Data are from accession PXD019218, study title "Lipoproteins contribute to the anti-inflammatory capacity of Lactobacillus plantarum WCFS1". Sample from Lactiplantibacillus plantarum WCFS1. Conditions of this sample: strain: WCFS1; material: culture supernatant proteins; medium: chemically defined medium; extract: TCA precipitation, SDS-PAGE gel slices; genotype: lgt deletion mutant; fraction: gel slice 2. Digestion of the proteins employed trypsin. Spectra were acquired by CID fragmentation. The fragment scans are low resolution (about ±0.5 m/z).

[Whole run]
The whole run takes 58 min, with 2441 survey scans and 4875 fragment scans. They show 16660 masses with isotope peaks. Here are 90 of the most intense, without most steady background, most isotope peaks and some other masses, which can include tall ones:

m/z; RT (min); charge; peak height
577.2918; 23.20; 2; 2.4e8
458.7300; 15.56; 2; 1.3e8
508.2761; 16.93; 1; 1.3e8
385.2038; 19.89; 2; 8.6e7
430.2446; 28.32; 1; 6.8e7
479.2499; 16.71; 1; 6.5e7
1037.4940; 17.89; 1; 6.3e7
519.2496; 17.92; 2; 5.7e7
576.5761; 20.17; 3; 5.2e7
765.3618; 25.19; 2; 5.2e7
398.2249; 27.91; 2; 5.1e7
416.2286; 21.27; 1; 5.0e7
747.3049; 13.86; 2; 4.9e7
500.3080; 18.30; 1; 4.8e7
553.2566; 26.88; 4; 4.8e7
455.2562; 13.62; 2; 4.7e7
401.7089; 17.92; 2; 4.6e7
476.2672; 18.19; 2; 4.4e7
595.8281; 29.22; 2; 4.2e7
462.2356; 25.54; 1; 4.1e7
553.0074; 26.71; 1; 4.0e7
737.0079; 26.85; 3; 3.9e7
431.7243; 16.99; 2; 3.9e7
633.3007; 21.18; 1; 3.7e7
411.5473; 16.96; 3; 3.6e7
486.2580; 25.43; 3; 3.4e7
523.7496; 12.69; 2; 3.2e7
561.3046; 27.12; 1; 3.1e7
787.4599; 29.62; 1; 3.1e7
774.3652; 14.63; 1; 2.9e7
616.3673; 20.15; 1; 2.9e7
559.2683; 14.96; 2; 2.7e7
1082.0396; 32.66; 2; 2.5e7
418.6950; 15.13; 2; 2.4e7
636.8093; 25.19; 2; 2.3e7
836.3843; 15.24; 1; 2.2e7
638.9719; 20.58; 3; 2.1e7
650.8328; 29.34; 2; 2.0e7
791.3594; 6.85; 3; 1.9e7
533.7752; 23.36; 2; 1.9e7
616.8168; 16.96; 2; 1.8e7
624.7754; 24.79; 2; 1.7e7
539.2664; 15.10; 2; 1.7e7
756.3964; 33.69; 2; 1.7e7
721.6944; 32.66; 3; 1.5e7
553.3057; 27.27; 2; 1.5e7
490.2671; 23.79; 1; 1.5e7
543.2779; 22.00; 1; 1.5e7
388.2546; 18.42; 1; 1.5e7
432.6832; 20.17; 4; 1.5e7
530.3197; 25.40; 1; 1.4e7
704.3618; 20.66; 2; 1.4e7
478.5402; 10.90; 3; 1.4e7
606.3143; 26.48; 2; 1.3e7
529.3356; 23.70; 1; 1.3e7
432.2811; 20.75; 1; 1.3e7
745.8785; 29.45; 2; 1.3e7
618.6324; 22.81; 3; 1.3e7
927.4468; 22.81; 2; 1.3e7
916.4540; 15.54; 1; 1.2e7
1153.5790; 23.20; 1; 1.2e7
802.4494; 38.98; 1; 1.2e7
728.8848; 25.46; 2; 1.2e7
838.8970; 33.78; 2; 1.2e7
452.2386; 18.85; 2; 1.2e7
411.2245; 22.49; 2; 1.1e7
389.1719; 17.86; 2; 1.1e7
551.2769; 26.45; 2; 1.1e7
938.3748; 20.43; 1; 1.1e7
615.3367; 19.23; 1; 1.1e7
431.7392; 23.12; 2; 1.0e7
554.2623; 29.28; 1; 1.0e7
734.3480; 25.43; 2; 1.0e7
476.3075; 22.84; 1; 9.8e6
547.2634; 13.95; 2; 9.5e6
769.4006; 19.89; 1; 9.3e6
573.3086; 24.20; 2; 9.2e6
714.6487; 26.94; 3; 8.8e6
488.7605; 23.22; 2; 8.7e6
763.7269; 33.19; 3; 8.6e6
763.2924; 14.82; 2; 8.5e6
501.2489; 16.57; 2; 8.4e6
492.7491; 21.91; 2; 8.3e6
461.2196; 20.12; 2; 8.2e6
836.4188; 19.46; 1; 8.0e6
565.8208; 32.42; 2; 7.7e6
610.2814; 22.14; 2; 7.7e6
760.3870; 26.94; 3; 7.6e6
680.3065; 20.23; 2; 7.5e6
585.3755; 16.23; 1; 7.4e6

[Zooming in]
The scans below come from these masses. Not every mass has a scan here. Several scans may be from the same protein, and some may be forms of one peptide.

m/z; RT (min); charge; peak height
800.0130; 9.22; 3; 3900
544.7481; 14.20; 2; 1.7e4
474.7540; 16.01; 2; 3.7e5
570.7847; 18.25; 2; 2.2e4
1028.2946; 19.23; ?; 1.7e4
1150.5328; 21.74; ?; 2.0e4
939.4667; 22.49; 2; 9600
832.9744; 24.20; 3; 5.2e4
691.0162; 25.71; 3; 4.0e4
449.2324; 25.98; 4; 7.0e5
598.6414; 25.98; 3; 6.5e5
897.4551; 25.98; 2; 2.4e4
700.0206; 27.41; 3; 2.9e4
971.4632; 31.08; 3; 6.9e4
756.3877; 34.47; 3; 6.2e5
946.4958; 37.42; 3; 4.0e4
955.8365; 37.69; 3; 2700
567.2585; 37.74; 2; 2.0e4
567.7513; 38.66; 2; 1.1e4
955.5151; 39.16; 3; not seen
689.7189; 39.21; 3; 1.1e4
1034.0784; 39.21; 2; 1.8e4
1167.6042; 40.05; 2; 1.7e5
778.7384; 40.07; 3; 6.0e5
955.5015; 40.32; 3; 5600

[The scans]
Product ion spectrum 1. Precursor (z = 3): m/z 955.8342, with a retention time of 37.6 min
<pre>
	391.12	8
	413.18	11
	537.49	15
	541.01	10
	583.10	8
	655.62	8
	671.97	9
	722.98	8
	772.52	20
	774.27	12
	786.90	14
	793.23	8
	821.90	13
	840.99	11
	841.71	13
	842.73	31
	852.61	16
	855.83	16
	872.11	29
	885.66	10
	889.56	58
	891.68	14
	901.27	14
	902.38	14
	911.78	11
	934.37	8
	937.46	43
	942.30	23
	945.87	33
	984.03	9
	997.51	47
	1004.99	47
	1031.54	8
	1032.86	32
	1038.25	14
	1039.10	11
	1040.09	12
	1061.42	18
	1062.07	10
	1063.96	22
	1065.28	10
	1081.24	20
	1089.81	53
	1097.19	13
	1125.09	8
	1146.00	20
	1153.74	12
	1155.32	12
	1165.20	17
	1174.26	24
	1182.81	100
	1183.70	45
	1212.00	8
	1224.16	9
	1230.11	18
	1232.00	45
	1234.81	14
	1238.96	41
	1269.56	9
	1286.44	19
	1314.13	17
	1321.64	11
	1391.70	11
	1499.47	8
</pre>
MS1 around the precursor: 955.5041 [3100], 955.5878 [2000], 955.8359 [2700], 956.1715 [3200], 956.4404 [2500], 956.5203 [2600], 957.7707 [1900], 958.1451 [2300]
Top hit: AN(deam)DTVWGLAQQHGVSVQ(deam)SIEKLNQIK [20%] or ANDTVWGLAQQHGVSVQ(deam)SIEKLNQIK via the M+1 peak [15%] or AN(deam)DTVWGLAQQHGVSVQSIEKLN(deam)QIK [10%] or AN(deam)DTVWGLAQQHGVSVQSIEKLNQ(deam)IK [10%] or none of these [45%]
What each peak is for the leading candidate:
y_14^2+ 772.52
y_22^3+ 821.90
y_15^2+ 840.99
b_19^2+ 997.51
y_18^2+ 1004.99
y_19^2+ 1061.42
b_20^2+ 1062.07
y_20^2+ 1089.81
y_21^2+ or b_22^2+ 1182.81
y_22^2+ 1232.00

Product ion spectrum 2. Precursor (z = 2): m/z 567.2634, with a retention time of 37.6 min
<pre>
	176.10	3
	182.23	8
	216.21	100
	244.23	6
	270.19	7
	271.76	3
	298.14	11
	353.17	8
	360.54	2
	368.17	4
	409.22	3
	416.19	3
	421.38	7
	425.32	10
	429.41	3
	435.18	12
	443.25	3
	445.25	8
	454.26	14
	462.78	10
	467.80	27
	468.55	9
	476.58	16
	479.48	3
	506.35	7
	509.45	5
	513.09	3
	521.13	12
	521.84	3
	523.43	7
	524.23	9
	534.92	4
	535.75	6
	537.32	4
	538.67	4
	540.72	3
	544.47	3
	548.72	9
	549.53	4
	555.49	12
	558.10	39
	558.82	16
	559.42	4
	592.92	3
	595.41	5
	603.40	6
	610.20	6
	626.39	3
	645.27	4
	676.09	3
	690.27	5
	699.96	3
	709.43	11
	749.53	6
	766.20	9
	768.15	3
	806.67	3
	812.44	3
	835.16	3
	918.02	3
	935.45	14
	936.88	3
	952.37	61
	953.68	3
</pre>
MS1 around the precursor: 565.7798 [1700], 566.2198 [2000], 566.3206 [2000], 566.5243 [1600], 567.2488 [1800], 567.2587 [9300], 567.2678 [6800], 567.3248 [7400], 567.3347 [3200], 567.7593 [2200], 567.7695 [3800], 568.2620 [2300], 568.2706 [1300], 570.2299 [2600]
Top hit: SHWLANGWY [98%]
What each peak is:
y_1 182.23
b_5^2+ 298.14
y_2 368.17
y_3 425.32
b_4-H2O 506.35
b_4 524.23
precursor-H2O^2+ 558.10
b_5 595.41
y_5 610.20
b_6 709.43
b_7 766.20
b_8-NH3 935.45
b_8 952.37

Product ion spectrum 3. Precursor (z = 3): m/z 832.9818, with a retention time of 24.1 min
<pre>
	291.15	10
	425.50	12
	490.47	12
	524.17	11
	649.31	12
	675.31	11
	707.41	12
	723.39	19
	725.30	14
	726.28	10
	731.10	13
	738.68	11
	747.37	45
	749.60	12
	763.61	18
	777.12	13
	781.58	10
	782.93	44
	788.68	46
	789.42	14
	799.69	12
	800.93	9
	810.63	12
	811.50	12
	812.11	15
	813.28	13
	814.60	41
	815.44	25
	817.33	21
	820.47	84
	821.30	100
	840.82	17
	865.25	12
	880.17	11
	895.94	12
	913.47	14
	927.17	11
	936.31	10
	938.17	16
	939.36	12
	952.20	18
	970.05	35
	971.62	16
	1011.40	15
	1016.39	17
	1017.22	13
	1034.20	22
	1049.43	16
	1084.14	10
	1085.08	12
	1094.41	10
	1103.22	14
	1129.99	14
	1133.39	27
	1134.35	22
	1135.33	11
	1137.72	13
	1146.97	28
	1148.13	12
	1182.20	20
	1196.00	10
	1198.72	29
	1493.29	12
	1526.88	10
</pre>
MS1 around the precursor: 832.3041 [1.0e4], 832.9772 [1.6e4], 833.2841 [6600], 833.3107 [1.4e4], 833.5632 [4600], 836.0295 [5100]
Top hit: no confident match

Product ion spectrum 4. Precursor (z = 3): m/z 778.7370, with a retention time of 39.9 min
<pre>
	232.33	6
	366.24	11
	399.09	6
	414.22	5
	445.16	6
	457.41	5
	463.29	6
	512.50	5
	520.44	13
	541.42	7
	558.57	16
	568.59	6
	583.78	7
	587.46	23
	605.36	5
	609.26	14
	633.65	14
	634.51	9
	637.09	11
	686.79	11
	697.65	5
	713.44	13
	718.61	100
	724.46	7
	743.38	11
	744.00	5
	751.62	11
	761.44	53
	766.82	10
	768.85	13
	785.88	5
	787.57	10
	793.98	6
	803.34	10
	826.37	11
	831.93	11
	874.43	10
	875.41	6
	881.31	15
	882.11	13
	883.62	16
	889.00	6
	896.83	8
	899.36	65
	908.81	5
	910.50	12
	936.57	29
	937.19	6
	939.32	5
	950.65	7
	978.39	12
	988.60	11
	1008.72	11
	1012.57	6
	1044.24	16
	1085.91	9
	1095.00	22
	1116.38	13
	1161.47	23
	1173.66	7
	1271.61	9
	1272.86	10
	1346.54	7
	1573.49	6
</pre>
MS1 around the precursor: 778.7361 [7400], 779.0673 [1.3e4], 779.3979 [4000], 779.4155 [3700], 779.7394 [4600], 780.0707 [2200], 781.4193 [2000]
Top hit: ASDGNIDLIYVGQNLQIGGSATK [99%]
What each peak is:
y_5^2+ 232.33
b_5 445.16
y_5 463.29
y_6 520.44
y_12^2+ 587.46
y_13^2+ 637.09
y_14^2+ 718.61
y_8-H2O 743.38
y_8 761.44
b_15^2+ 787.57
y_16^2+ 831.93
y_9 874.43
y_9 13C 875.41
y_17^2+ 889.00
b_9 899.36
b_18^2+ or y_18-H2O^2+ 936.57
y_10 988.60
b_20^2+ 1008.72
b_21^2+ 1044.24
b_22^2+ 1095.00
y_11 1116.38
b_11 1161.47
y_12 1173.66
y_13 1272.86
b_13 1346.54

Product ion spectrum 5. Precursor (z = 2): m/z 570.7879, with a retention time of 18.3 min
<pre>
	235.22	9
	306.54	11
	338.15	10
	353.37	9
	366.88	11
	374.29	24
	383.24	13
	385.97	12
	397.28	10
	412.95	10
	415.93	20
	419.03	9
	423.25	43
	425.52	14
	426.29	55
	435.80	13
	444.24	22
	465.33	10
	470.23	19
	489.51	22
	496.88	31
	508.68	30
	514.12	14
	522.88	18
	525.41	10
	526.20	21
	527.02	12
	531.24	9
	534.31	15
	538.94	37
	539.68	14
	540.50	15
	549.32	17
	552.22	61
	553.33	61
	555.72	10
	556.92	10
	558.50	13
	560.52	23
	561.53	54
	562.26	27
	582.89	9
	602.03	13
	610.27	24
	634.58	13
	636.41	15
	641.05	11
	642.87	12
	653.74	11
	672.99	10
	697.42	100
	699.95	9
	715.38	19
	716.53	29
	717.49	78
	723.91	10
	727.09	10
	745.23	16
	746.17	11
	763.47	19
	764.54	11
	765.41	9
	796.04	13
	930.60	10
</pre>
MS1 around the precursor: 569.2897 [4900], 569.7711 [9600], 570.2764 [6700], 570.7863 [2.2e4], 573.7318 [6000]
Top hit: AGDTVSAIAQAH [55%] or none of these [45%]
What each peak is:
y_3-NH3 338.15
y_4 426.29
b_5 444.24
b_6 531.24
precursor-H2O^2+ 561.53
y_6 610.27
y_7 697.42
b_8 715.38

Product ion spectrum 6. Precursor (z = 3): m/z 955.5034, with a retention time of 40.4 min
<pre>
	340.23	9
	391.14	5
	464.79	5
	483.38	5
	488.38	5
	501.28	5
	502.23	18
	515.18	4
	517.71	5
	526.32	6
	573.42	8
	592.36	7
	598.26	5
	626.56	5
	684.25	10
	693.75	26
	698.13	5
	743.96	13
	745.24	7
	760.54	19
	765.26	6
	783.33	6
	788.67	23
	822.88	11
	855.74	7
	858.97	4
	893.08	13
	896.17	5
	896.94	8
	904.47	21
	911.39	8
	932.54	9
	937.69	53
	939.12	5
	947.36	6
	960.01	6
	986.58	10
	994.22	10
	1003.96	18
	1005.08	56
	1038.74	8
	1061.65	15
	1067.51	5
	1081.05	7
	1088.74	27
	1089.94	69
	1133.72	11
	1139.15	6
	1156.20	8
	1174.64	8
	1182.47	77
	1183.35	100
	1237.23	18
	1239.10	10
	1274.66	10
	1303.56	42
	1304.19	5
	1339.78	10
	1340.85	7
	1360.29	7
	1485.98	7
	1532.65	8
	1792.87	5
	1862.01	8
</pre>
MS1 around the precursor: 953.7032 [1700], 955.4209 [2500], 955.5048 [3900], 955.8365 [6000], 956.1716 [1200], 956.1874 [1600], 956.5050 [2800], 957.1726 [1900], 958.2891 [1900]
Top hit: AN(deam)DTVWGLAQQHGVSVQSIEKLNQIK [70%] or ANDTVWGLAQ(deam)QHGVSVQSIEKLNQIK [5%] or none of these [25%]
Positional isomers that this scan does not fully resolve.
What each peak is for the leading candidate:
y_4 or b_5 502.23
y_14^3+ 515.18
y_12^2+ 693.75
b_7 745.24
b_15^2+ 783.33
y_21^3+ or b_22^3+ 788.67
b_17^2+ 896.94
y_16^2+ 904.47
b_9-H2O 911.39
y_18^2+ 1003.96
b_20^2+ 1061.65
y_21^2+ or b_22^2+ 1182.47
b_23^2+ 1239.10
b_24^2+ 1303.56
y_24^2+ 1339.78
y_13 1485.98
b_17 1792.87
b_18-H2O 1862.01

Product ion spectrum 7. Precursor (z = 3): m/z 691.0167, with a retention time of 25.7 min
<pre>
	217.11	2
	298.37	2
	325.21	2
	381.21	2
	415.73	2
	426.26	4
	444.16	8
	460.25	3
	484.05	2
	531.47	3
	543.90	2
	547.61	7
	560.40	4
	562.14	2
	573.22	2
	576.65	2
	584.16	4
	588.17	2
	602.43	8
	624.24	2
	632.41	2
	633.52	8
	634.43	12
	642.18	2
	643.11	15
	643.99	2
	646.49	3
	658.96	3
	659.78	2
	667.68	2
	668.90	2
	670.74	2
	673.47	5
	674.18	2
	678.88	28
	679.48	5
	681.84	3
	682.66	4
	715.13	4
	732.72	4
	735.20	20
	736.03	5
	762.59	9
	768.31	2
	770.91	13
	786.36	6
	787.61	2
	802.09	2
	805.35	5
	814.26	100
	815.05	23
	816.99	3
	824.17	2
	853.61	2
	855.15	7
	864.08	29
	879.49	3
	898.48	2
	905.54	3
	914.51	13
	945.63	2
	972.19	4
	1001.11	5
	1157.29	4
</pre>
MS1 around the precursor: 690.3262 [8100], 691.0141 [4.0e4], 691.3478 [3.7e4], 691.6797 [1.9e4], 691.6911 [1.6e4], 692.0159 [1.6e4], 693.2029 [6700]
Top hit: AGDTVSAIAQAHN(deam)TSVSAIEK [50%] or AGDTVSAIAQ(deam)AHNTSVSAIEK [40%]
Positional isomers that this scan does not fully resolve.
What each peak is for the leading candidate:
b_5-H2O 426.26
b_5 444.16
y_4 460.25
b_6 531.47
y_10^2+ 543.90
b_7 602.43
y_12-H2O^2+ 634.43
y_6 646.49
y_13^2+ 678.88
y_14^2+ 735.20
y_15^2+ 770.91
b_9 786.36
y_16^2+ 814.26
y_17^2+ 864.08
b_10 or y_18^2+ 914.51
y_19^2+ 972.19

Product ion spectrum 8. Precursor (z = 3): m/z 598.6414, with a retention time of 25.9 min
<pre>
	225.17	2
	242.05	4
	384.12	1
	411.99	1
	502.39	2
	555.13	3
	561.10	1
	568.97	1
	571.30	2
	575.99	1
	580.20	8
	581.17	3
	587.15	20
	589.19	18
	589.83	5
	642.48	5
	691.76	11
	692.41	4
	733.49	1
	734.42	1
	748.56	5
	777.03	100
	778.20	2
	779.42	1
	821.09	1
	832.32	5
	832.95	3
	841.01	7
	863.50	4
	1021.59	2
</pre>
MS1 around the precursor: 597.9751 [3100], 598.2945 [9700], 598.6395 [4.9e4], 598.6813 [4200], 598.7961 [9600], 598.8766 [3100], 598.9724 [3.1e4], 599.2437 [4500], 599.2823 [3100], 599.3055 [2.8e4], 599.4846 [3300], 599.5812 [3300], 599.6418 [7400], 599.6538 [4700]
Top hit: LKEMEETTVSRSIDR [90%]
What each peak is:
b_2 242.05
y_13^2+ 777.03
y_14^2+ 841.01

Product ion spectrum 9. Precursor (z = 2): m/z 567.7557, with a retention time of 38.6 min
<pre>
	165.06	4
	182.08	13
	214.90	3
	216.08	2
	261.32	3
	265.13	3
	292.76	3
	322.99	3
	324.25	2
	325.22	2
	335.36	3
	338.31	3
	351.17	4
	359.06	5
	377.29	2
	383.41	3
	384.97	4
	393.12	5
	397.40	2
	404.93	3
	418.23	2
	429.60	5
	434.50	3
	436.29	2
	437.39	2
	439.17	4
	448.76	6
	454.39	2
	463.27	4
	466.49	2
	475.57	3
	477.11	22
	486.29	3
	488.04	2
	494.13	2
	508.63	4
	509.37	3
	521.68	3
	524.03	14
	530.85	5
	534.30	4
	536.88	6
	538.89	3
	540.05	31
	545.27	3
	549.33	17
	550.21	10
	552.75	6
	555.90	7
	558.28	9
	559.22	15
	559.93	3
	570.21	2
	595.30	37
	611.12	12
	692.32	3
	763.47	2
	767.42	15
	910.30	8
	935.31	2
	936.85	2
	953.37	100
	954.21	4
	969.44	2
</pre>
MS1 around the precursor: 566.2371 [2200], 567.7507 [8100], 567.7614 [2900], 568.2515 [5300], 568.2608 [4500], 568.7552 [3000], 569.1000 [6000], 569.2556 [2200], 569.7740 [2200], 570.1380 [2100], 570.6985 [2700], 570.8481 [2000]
Top hit: SHWLAN(deam)GWY [95%]
What each peak is:
y_1 182.08
b_3-H2O 393.12
b_8^2+ 477.11
b_4 or y_8^2+ 524.03
y_4 540.05
b_5 595.30
y_5 611.12
b_6-H2O 692.32
b_7 767.42
y_7 910.30
b_8-H2O 935.31
b_8 953.37
b_8 13C 954.21

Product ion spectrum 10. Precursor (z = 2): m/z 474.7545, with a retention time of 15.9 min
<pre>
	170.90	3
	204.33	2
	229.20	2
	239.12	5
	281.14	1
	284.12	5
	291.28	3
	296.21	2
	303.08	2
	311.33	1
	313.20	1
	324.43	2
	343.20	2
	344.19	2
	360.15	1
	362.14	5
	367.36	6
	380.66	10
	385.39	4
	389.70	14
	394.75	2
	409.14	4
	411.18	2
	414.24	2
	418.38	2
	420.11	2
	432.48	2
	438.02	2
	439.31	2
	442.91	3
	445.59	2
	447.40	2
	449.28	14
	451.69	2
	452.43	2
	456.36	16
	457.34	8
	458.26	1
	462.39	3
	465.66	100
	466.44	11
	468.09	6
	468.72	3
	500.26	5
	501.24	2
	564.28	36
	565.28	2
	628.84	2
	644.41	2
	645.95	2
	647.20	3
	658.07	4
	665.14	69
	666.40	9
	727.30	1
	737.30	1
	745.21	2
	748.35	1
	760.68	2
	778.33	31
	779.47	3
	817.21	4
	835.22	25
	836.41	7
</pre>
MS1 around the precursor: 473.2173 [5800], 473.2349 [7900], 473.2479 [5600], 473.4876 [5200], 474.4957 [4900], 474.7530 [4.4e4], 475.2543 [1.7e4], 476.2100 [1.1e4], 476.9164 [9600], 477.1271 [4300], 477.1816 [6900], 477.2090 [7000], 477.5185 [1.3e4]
Top hit: LGLTDSASGK [99%]
What each peak is:
b_2 170.90
b_3 284.12
y_3 291.28
y_4 362.14
b_4-H2O 367.36
y_8-H2O^2+ 380.66
b_4 385.39
y_8^2+ 389.70
y_5 449.28
precursor-H2O^2+ 465.66
b_5 500.26
b_5 13C 501.24
y_6 564.28
y_6 13C 565.28
y_7-H2O 647.20
y_7 665.14
b_8 745.21
y_8 778.33
y_8 13C 779.47
y_9 835.22
y_9 13C 836.41

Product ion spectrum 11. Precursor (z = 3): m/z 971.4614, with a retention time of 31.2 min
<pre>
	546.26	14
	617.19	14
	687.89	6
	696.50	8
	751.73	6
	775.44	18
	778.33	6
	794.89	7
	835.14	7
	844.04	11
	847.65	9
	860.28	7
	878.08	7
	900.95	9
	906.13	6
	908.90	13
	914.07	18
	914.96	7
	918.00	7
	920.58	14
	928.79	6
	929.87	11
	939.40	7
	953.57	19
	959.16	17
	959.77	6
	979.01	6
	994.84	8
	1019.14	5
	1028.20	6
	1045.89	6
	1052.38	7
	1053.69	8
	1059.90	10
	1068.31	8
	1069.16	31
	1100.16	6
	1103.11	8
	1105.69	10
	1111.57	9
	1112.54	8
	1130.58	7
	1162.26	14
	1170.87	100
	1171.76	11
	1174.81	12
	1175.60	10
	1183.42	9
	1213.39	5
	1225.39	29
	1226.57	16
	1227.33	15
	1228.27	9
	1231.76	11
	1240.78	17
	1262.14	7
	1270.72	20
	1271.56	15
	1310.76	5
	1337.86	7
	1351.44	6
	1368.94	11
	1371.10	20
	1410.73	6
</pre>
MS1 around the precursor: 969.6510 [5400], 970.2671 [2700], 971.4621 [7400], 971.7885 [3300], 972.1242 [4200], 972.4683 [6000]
Top hit: NGQYIGKYQLSASYLN(deam)GDYSAAN(deam)QER [45%] or NGQYIGKYQLSASYLN(deam)GDYSAANQ(deam)ER [20%] or N(deam)GQYIGKYQLSASYLNGDYSAANQER via the M+1 peak [15%] or N(deam)GQYIGKYQLSASYLN(deam)GDYSAANQER [5%]
What each peak is for the leading candidate:
y_13^2+ 751.73
b_15^2+ 844.04
b_17^2+ 929.87
y_8 939.40
y_18^2+ 994.84
b_9 1052.38
b_19^2+ 1069.16
y_10 1111.57
b_22^2+ 1183.42
y_22^2+ 1225.39
y_24^2+ 1371.10
b_13 1410.73

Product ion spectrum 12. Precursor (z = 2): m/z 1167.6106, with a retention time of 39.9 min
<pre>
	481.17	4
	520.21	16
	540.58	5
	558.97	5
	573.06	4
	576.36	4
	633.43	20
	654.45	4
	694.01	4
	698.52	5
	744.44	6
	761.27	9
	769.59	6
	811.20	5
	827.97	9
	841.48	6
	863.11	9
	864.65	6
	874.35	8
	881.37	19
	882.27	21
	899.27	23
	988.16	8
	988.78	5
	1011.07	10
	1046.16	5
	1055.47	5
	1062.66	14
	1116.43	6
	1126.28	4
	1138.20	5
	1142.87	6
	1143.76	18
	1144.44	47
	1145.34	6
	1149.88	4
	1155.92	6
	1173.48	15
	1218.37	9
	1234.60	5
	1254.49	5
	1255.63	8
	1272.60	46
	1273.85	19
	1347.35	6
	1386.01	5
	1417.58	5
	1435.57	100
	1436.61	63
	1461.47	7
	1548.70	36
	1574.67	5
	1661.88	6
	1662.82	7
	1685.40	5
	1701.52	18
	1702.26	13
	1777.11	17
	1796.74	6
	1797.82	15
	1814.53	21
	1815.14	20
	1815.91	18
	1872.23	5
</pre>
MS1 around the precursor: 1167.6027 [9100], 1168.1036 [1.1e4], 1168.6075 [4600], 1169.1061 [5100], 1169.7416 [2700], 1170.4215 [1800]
Same neutral mass as scan 4, at another charge and at about the same time. Shared peaks include scan 4's b_9, y_6, y_8, y_9, y_10, y_11, y_12 and y_13.
Top hit: ASDGNIDLIYVGQNLQIGGSATK [99%]
What each peak is:
y_6 520.21
y_11^2+ 558.97
y_7 633.43
y_8 761.27
y_9 874.35
b_9-H2O 881.37
b_9-NH3 882.27
b_9 899.27
y_10 988.16
b_10 1062.66
y_11 1116.43
b_11-NH3 1144.44
b_11-NH3 13C 1145.34
y_12 1173.48
b_12 1218.37
y_13-H2O 1254.49
y_13-NH3 1255.63
y_13 1272.60
y_14-H2O 1417.58
y_14 1435.57
y_14 13C 1436.61
y_15 1548.70
y_16 1661.88
y_16 13C 1662.82
b_16 1701.52
y_17 1777.11
b_17-H2O 1796.74
b_17-NH3 1797.82

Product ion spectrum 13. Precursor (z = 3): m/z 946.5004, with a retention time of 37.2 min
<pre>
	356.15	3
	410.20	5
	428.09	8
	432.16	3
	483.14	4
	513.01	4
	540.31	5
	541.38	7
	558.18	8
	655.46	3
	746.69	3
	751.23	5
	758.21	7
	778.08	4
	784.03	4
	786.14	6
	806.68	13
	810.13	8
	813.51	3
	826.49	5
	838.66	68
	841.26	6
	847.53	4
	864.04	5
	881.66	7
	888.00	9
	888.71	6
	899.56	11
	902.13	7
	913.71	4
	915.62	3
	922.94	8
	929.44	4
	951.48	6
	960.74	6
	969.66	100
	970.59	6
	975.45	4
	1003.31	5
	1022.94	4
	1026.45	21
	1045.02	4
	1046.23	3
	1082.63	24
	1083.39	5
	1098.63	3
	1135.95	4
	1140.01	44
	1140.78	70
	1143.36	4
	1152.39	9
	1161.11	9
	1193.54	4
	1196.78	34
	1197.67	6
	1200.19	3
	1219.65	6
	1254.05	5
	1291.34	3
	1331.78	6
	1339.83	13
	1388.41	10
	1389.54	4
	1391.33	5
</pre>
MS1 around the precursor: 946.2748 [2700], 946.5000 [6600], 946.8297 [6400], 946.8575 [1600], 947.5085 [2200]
Top hit: ASDGNIDLIYVGQNLQIGGSATKTATTK via the M+1 peak [90%]
What each peak is:
b_5-NH3 428.09
b_6 558.18
b_8 786.14
y_17^2+ 838.66
y_18^2+ 888.00
y_19^2+ 969.66
y_20^2+ 1026.45
y_21^2+ 1082.63
y_22^2+ 1140.01
b_11-H2O 1143.36
y_23^2+ 1196.78
y_26^2+ 1339.83

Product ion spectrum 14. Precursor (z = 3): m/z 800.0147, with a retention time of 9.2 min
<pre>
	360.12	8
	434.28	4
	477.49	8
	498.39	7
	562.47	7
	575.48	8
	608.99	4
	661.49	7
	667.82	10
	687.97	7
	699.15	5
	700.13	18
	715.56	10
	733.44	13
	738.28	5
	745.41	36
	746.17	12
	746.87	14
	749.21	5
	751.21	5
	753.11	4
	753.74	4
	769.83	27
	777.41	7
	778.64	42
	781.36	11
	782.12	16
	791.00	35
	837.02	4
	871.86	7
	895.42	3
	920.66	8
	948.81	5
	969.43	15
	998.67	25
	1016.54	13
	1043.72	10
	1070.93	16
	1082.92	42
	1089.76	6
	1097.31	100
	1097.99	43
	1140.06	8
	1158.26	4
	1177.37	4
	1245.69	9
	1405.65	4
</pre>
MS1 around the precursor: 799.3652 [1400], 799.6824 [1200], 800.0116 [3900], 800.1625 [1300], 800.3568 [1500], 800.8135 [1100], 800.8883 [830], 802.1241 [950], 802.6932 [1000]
Top hit: unidentified

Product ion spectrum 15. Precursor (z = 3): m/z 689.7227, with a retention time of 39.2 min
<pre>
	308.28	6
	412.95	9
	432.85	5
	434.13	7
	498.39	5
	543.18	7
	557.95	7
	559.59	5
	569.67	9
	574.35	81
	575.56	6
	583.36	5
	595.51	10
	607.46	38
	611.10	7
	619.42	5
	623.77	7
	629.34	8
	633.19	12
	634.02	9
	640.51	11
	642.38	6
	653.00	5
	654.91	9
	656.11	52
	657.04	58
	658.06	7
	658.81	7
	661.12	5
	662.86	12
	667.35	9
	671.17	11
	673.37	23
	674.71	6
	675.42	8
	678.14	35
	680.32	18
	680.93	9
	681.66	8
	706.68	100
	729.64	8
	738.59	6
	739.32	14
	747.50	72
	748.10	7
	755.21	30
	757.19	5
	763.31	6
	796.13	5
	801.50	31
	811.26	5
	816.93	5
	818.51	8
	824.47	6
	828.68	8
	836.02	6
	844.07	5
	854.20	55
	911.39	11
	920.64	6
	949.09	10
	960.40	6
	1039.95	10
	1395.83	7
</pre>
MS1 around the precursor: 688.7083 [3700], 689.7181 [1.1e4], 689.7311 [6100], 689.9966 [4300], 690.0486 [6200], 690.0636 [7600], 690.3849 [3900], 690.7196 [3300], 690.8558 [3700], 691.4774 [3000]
Top hit: GLSGDLIVVGQNIQVPGATTK [99%]
What each peak is:
b_6 543.18
y_11-H2O^2+ 569.67
y_6 574.35
y_12^2+ 607.46
b_7 656.11
y_13^2+ 657.04
y_7 673.37
y_14^2+ 706.68
b_15^2+ 747.50
b_8 755.21
b_16^2+ 796.13
y_8 801.50
b_17^2+ 824.47
b_9 854.20
b_10 911.39
y_19^2+ 949.09

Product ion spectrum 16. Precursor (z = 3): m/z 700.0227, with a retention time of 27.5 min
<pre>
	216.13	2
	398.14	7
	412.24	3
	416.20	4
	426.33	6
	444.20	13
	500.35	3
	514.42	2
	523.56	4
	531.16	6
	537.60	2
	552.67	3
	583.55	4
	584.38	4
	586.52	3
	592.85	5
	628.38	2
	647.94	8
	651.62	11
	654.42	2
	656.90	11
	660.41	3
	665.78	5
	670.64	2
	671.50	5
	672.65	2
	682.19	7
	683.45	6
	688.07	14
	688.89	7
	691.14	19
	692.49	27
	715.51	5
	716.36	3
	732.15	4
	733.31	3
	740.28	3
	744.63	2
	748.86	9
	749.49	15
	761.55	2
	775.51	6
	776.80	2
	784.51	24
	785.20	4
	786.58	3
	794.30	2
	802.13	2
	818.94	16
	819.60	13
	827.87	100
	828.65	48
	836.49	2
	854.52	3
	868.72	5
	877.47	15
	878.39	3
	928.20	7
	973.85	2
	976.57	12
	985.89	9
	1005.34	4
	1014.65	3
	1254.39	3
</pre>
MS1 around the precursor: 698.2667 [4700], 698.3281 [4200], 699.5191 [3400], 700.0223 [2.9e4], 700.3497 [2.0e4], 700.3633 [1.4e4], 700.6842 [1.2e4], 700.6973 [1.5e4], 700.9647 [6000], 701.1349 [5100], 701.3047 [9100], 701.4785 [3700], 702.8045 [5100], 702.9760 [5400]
Top hit: AGDTVSAIAQAHNT(fo)SVSAIEK [55%] or AGDTVSAIAQAHNTS(fo)VSAIEK [25%] or AGDTVSAIAQAHNTSVS(fo)AIEK [5%] or none of these [15%]
Positional isomers that this scan does not fully resolve.
What each peak is for the leading candidate:
a_3 216.13
b_5 444.20
b_6 531.16
y_11^2+ 592.85
y_6-H2O 628.38
y_12-H2O^2+ 647.94
y_12^2+ 656.90
y_13^2+ 692.49
y_14^2+ 748.86
y_15^2+ 784.51
b_9 786.58
y_16-H2O^2+ 818.94
y_16^2+ 827.87
y_17^2+ 877.47
y_18^2+ 928.20
y_9 or b_20^2+ 976.57
y_19^2+ 985.89

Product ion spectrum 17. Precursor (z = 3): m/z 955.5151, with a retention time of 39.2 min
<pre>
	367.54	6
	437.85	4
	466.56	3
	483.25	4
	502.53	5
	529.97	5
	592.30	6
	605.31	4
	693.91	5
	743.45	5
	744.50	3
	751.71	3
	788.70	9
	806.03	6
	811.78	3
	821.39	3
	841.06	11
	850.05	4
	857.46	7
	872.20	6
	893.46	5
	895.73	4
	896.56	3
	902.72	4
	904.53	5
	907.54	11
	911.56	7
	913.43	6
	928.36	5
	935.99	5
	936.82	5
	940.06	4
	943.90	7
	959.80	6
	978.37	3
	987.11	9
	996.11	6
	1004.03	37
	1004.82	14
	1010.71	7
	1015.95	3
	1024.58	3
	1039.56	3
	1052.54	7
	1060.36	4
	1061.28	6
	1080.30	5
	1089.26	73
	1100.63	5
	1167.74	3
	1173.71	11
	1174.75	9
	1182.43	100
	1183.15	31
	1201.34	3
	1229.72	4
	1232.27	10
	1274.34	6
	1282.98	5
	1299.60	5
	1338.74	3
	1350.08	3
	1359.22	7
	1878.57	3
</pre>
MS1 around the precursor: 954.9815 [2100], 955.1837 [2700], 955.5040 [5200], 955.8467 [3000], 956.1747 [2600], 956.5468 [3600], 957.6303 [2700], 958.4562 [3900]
Top hit: ANDTVWGLAQQHGVSVQSIEKLNQIK via the M+1 peak [90%]
What each peak is:
b_5-H2O 483.25
y_12^2+ 693.91
y_21^3+ 788.70
b_8 857.46
y_16^2+ 904.53
b_9 928.36
b_18^2+ 940.06
y_18^2+ 1004.03
b_10-NH3 1039.56
y_20^2+ 1089.26
y_21^2+ 1182.43
y_11 1299.60
b_25^2+ 1359.22

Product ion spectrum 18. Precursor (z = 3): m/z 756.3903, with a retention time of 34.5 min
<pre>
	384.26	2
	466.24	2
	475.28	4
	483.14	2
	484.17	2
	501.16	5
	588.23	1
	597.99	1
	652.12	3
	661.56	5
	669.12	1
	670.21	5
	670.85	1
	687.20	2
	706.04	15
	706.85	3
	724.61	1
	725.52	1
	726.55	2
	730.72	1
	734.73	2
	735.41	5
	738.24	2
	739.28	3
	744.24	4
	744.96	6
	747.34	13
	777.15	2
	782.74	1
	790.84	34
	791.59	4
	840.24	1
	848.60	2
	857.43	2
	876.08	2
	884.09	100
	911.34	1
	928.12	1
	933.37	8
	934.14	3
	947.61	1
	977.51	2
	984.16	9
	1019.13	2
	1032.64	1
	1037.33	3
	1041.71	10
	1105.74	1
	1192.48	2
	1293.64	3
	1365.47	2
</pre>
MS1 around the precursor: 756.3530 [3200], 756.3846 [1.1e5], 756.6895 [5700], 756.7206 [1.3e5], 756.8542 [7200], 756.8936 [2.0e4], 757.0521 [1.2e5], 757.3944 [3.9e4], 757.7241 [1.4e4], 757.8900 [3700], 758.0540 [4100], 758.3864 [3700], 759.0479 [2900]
Top hit: ANDTVWGLAQQHGVSVQSIEK [99%]
What each peak is:
b_5-H2O 483.14
b_5 501.16
y_13^2+ 706.04
b_14^2+ 739.28
b_7 744.24
y_15^2+ 790.84
y_16^2+ 884.09
y_17^2+ 933.37
y_18^2+ 984.16
y_19^2+ 1041.71

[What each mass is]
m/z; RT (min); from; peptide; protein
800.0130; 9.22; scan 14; no label; -
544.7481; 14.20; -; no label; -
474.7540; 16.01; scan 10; LGLTDSASGK; Extracellular protein, cell-wall anchored (F9UQ85)
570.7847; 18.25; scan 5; AGDTVSAIAQAH (uncertain); Putative cell wall hydrolase LytN (A0A1E3KPR1), if the peptide is right
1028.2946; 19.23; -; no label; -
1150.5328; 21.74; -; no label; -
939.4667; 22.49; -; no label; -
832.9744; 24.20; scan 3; no label; -
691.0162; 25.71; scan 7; AGDTVSAIAQAHN(deam)TSVSAIEK (site uncertain); Putative cell wall hydrolase LytN (A0A1E3KPR1)
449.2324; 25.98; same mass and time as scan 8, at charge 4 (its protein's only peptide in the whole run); LKEMEETTVSRSIDR; acdH (rests on one peptide)
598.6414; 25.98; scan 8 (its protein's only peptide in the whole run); LKEMEETTVSRSIDR; acdH (rests on one peptide)
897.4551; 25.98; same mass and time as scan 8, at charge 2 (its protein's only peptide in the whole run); LKEMEETTVSRSIDR; acdH (rests on one peptide)
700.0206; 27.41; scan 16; AGDTVSAIAQAHNT(fo)SVSAIEK (site uncertain); Putative cell wall hydrolase LytN (A0A1E3KPR1)
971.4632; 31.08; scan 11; NGQYIGKYQLSASYLN(deam)GDYSAAN(deam)QER (modification uncertain); Putative cell wall hydrolase LytN (A0A1E3KPR1)
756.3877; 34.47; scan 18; ANDTVWGLAQQHGVSVQSIEK; Extracellular protein, NlpC/P60 family,gamma-D-glutamate-meso-diaminopimelate muropeptidase (F9UQA0)
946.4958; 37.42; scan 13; ASDGNIDLIYVGQNLQIGGSATKTATTK via the M+1 peak; Extracellular protein, NlpC/P60 family,gamma-D-glutamate-meso-diaminopimelate muropeptidase (F9UQA0)
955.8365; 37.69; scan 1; AN(deam)DTVWGLAQQHGVSVQ(deam)SIEKLNQIK (only a guess); Extracellular protein, NlpC/P60 family,gamma-D-glutamate-meso-diaminopimelate muropeptidase (F9UQA0), if the peptide is right
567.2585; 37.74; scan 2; SHWLANGWY; Putative cell wall hydrolase LytN (A0A1E3KPR1)
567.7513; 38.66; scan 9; SHWLAN(deam)GWY; Putative cell wall hydrolase LytN (A0A1E3KPR1)
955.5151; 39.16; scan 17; ANDTVWGLAQQHGVSVQSIEKLNQIK via the M+1 peak; Extracellular protein, NlpC/P60 family,gamma-D-glutamate-meso-diaminopimelate muropeptidase (F9UQA0)
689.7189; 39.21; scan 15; GLSGDLIVVGQNIQVPGATTK; Extracellular protein, NlpC/P60 family,gamma-D-glutamate-meso-diaminopimelate muropeptidase (F9UQA0)
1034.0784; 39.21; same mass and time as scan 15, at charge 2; GLSGDLIVVGQNIQVPGATTK; Extracellular protein, NlpC/P60 family,gamma-D-glutamate-meso-diaminopimelate muropeptidase (F9UQA0)
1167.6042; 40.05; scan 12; ASDGNIDLIYVGQNLQIGGSATK; Extracellular protein, NlpC/P60 family,gamma-D-glutamate-meso-diaminopimelate muropeptidase (F9UQA0)
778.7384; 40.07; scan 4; ASDGNIDLIYVGQNLQIGGSATK; Extracellular protein, NlpC/P60 family,gamma-D-glutamate-meso-diaminopimelate muropeptidase (F9UQA0)
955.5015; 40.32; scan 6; AN(deam)DTVWGLAQQHGVSVQSIEKLNQIK (uncertain); Extracellular protein, NlpC/P60 family,gamma-D-glutamate-meso-diaminopimelate muropeptidase (F9UQA0), if the peptide is right

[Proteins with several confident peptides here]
- Scans 2, 7, 9, 11 and 16: 3 peptides of Putative cell wall hydrolase LytN (LPJSA22_03333, A0A1E3KPR1). These scans cover residues 33-53, 187-212 and 230-238 of its 238 residues. Scan 5 may belong here too.
- Scans 4, 12, 13, 15, 17 and 18: 5 peptides of Extracellular protein, NlpC/P60 family,gamma-D-glutamate-meso-diaminopimelate muropeptidase (lp_2162, F9UQA0). These scans cover residues 37-90 and 129-149 of its 496 residues. Scans 1 and 6 may belong here too.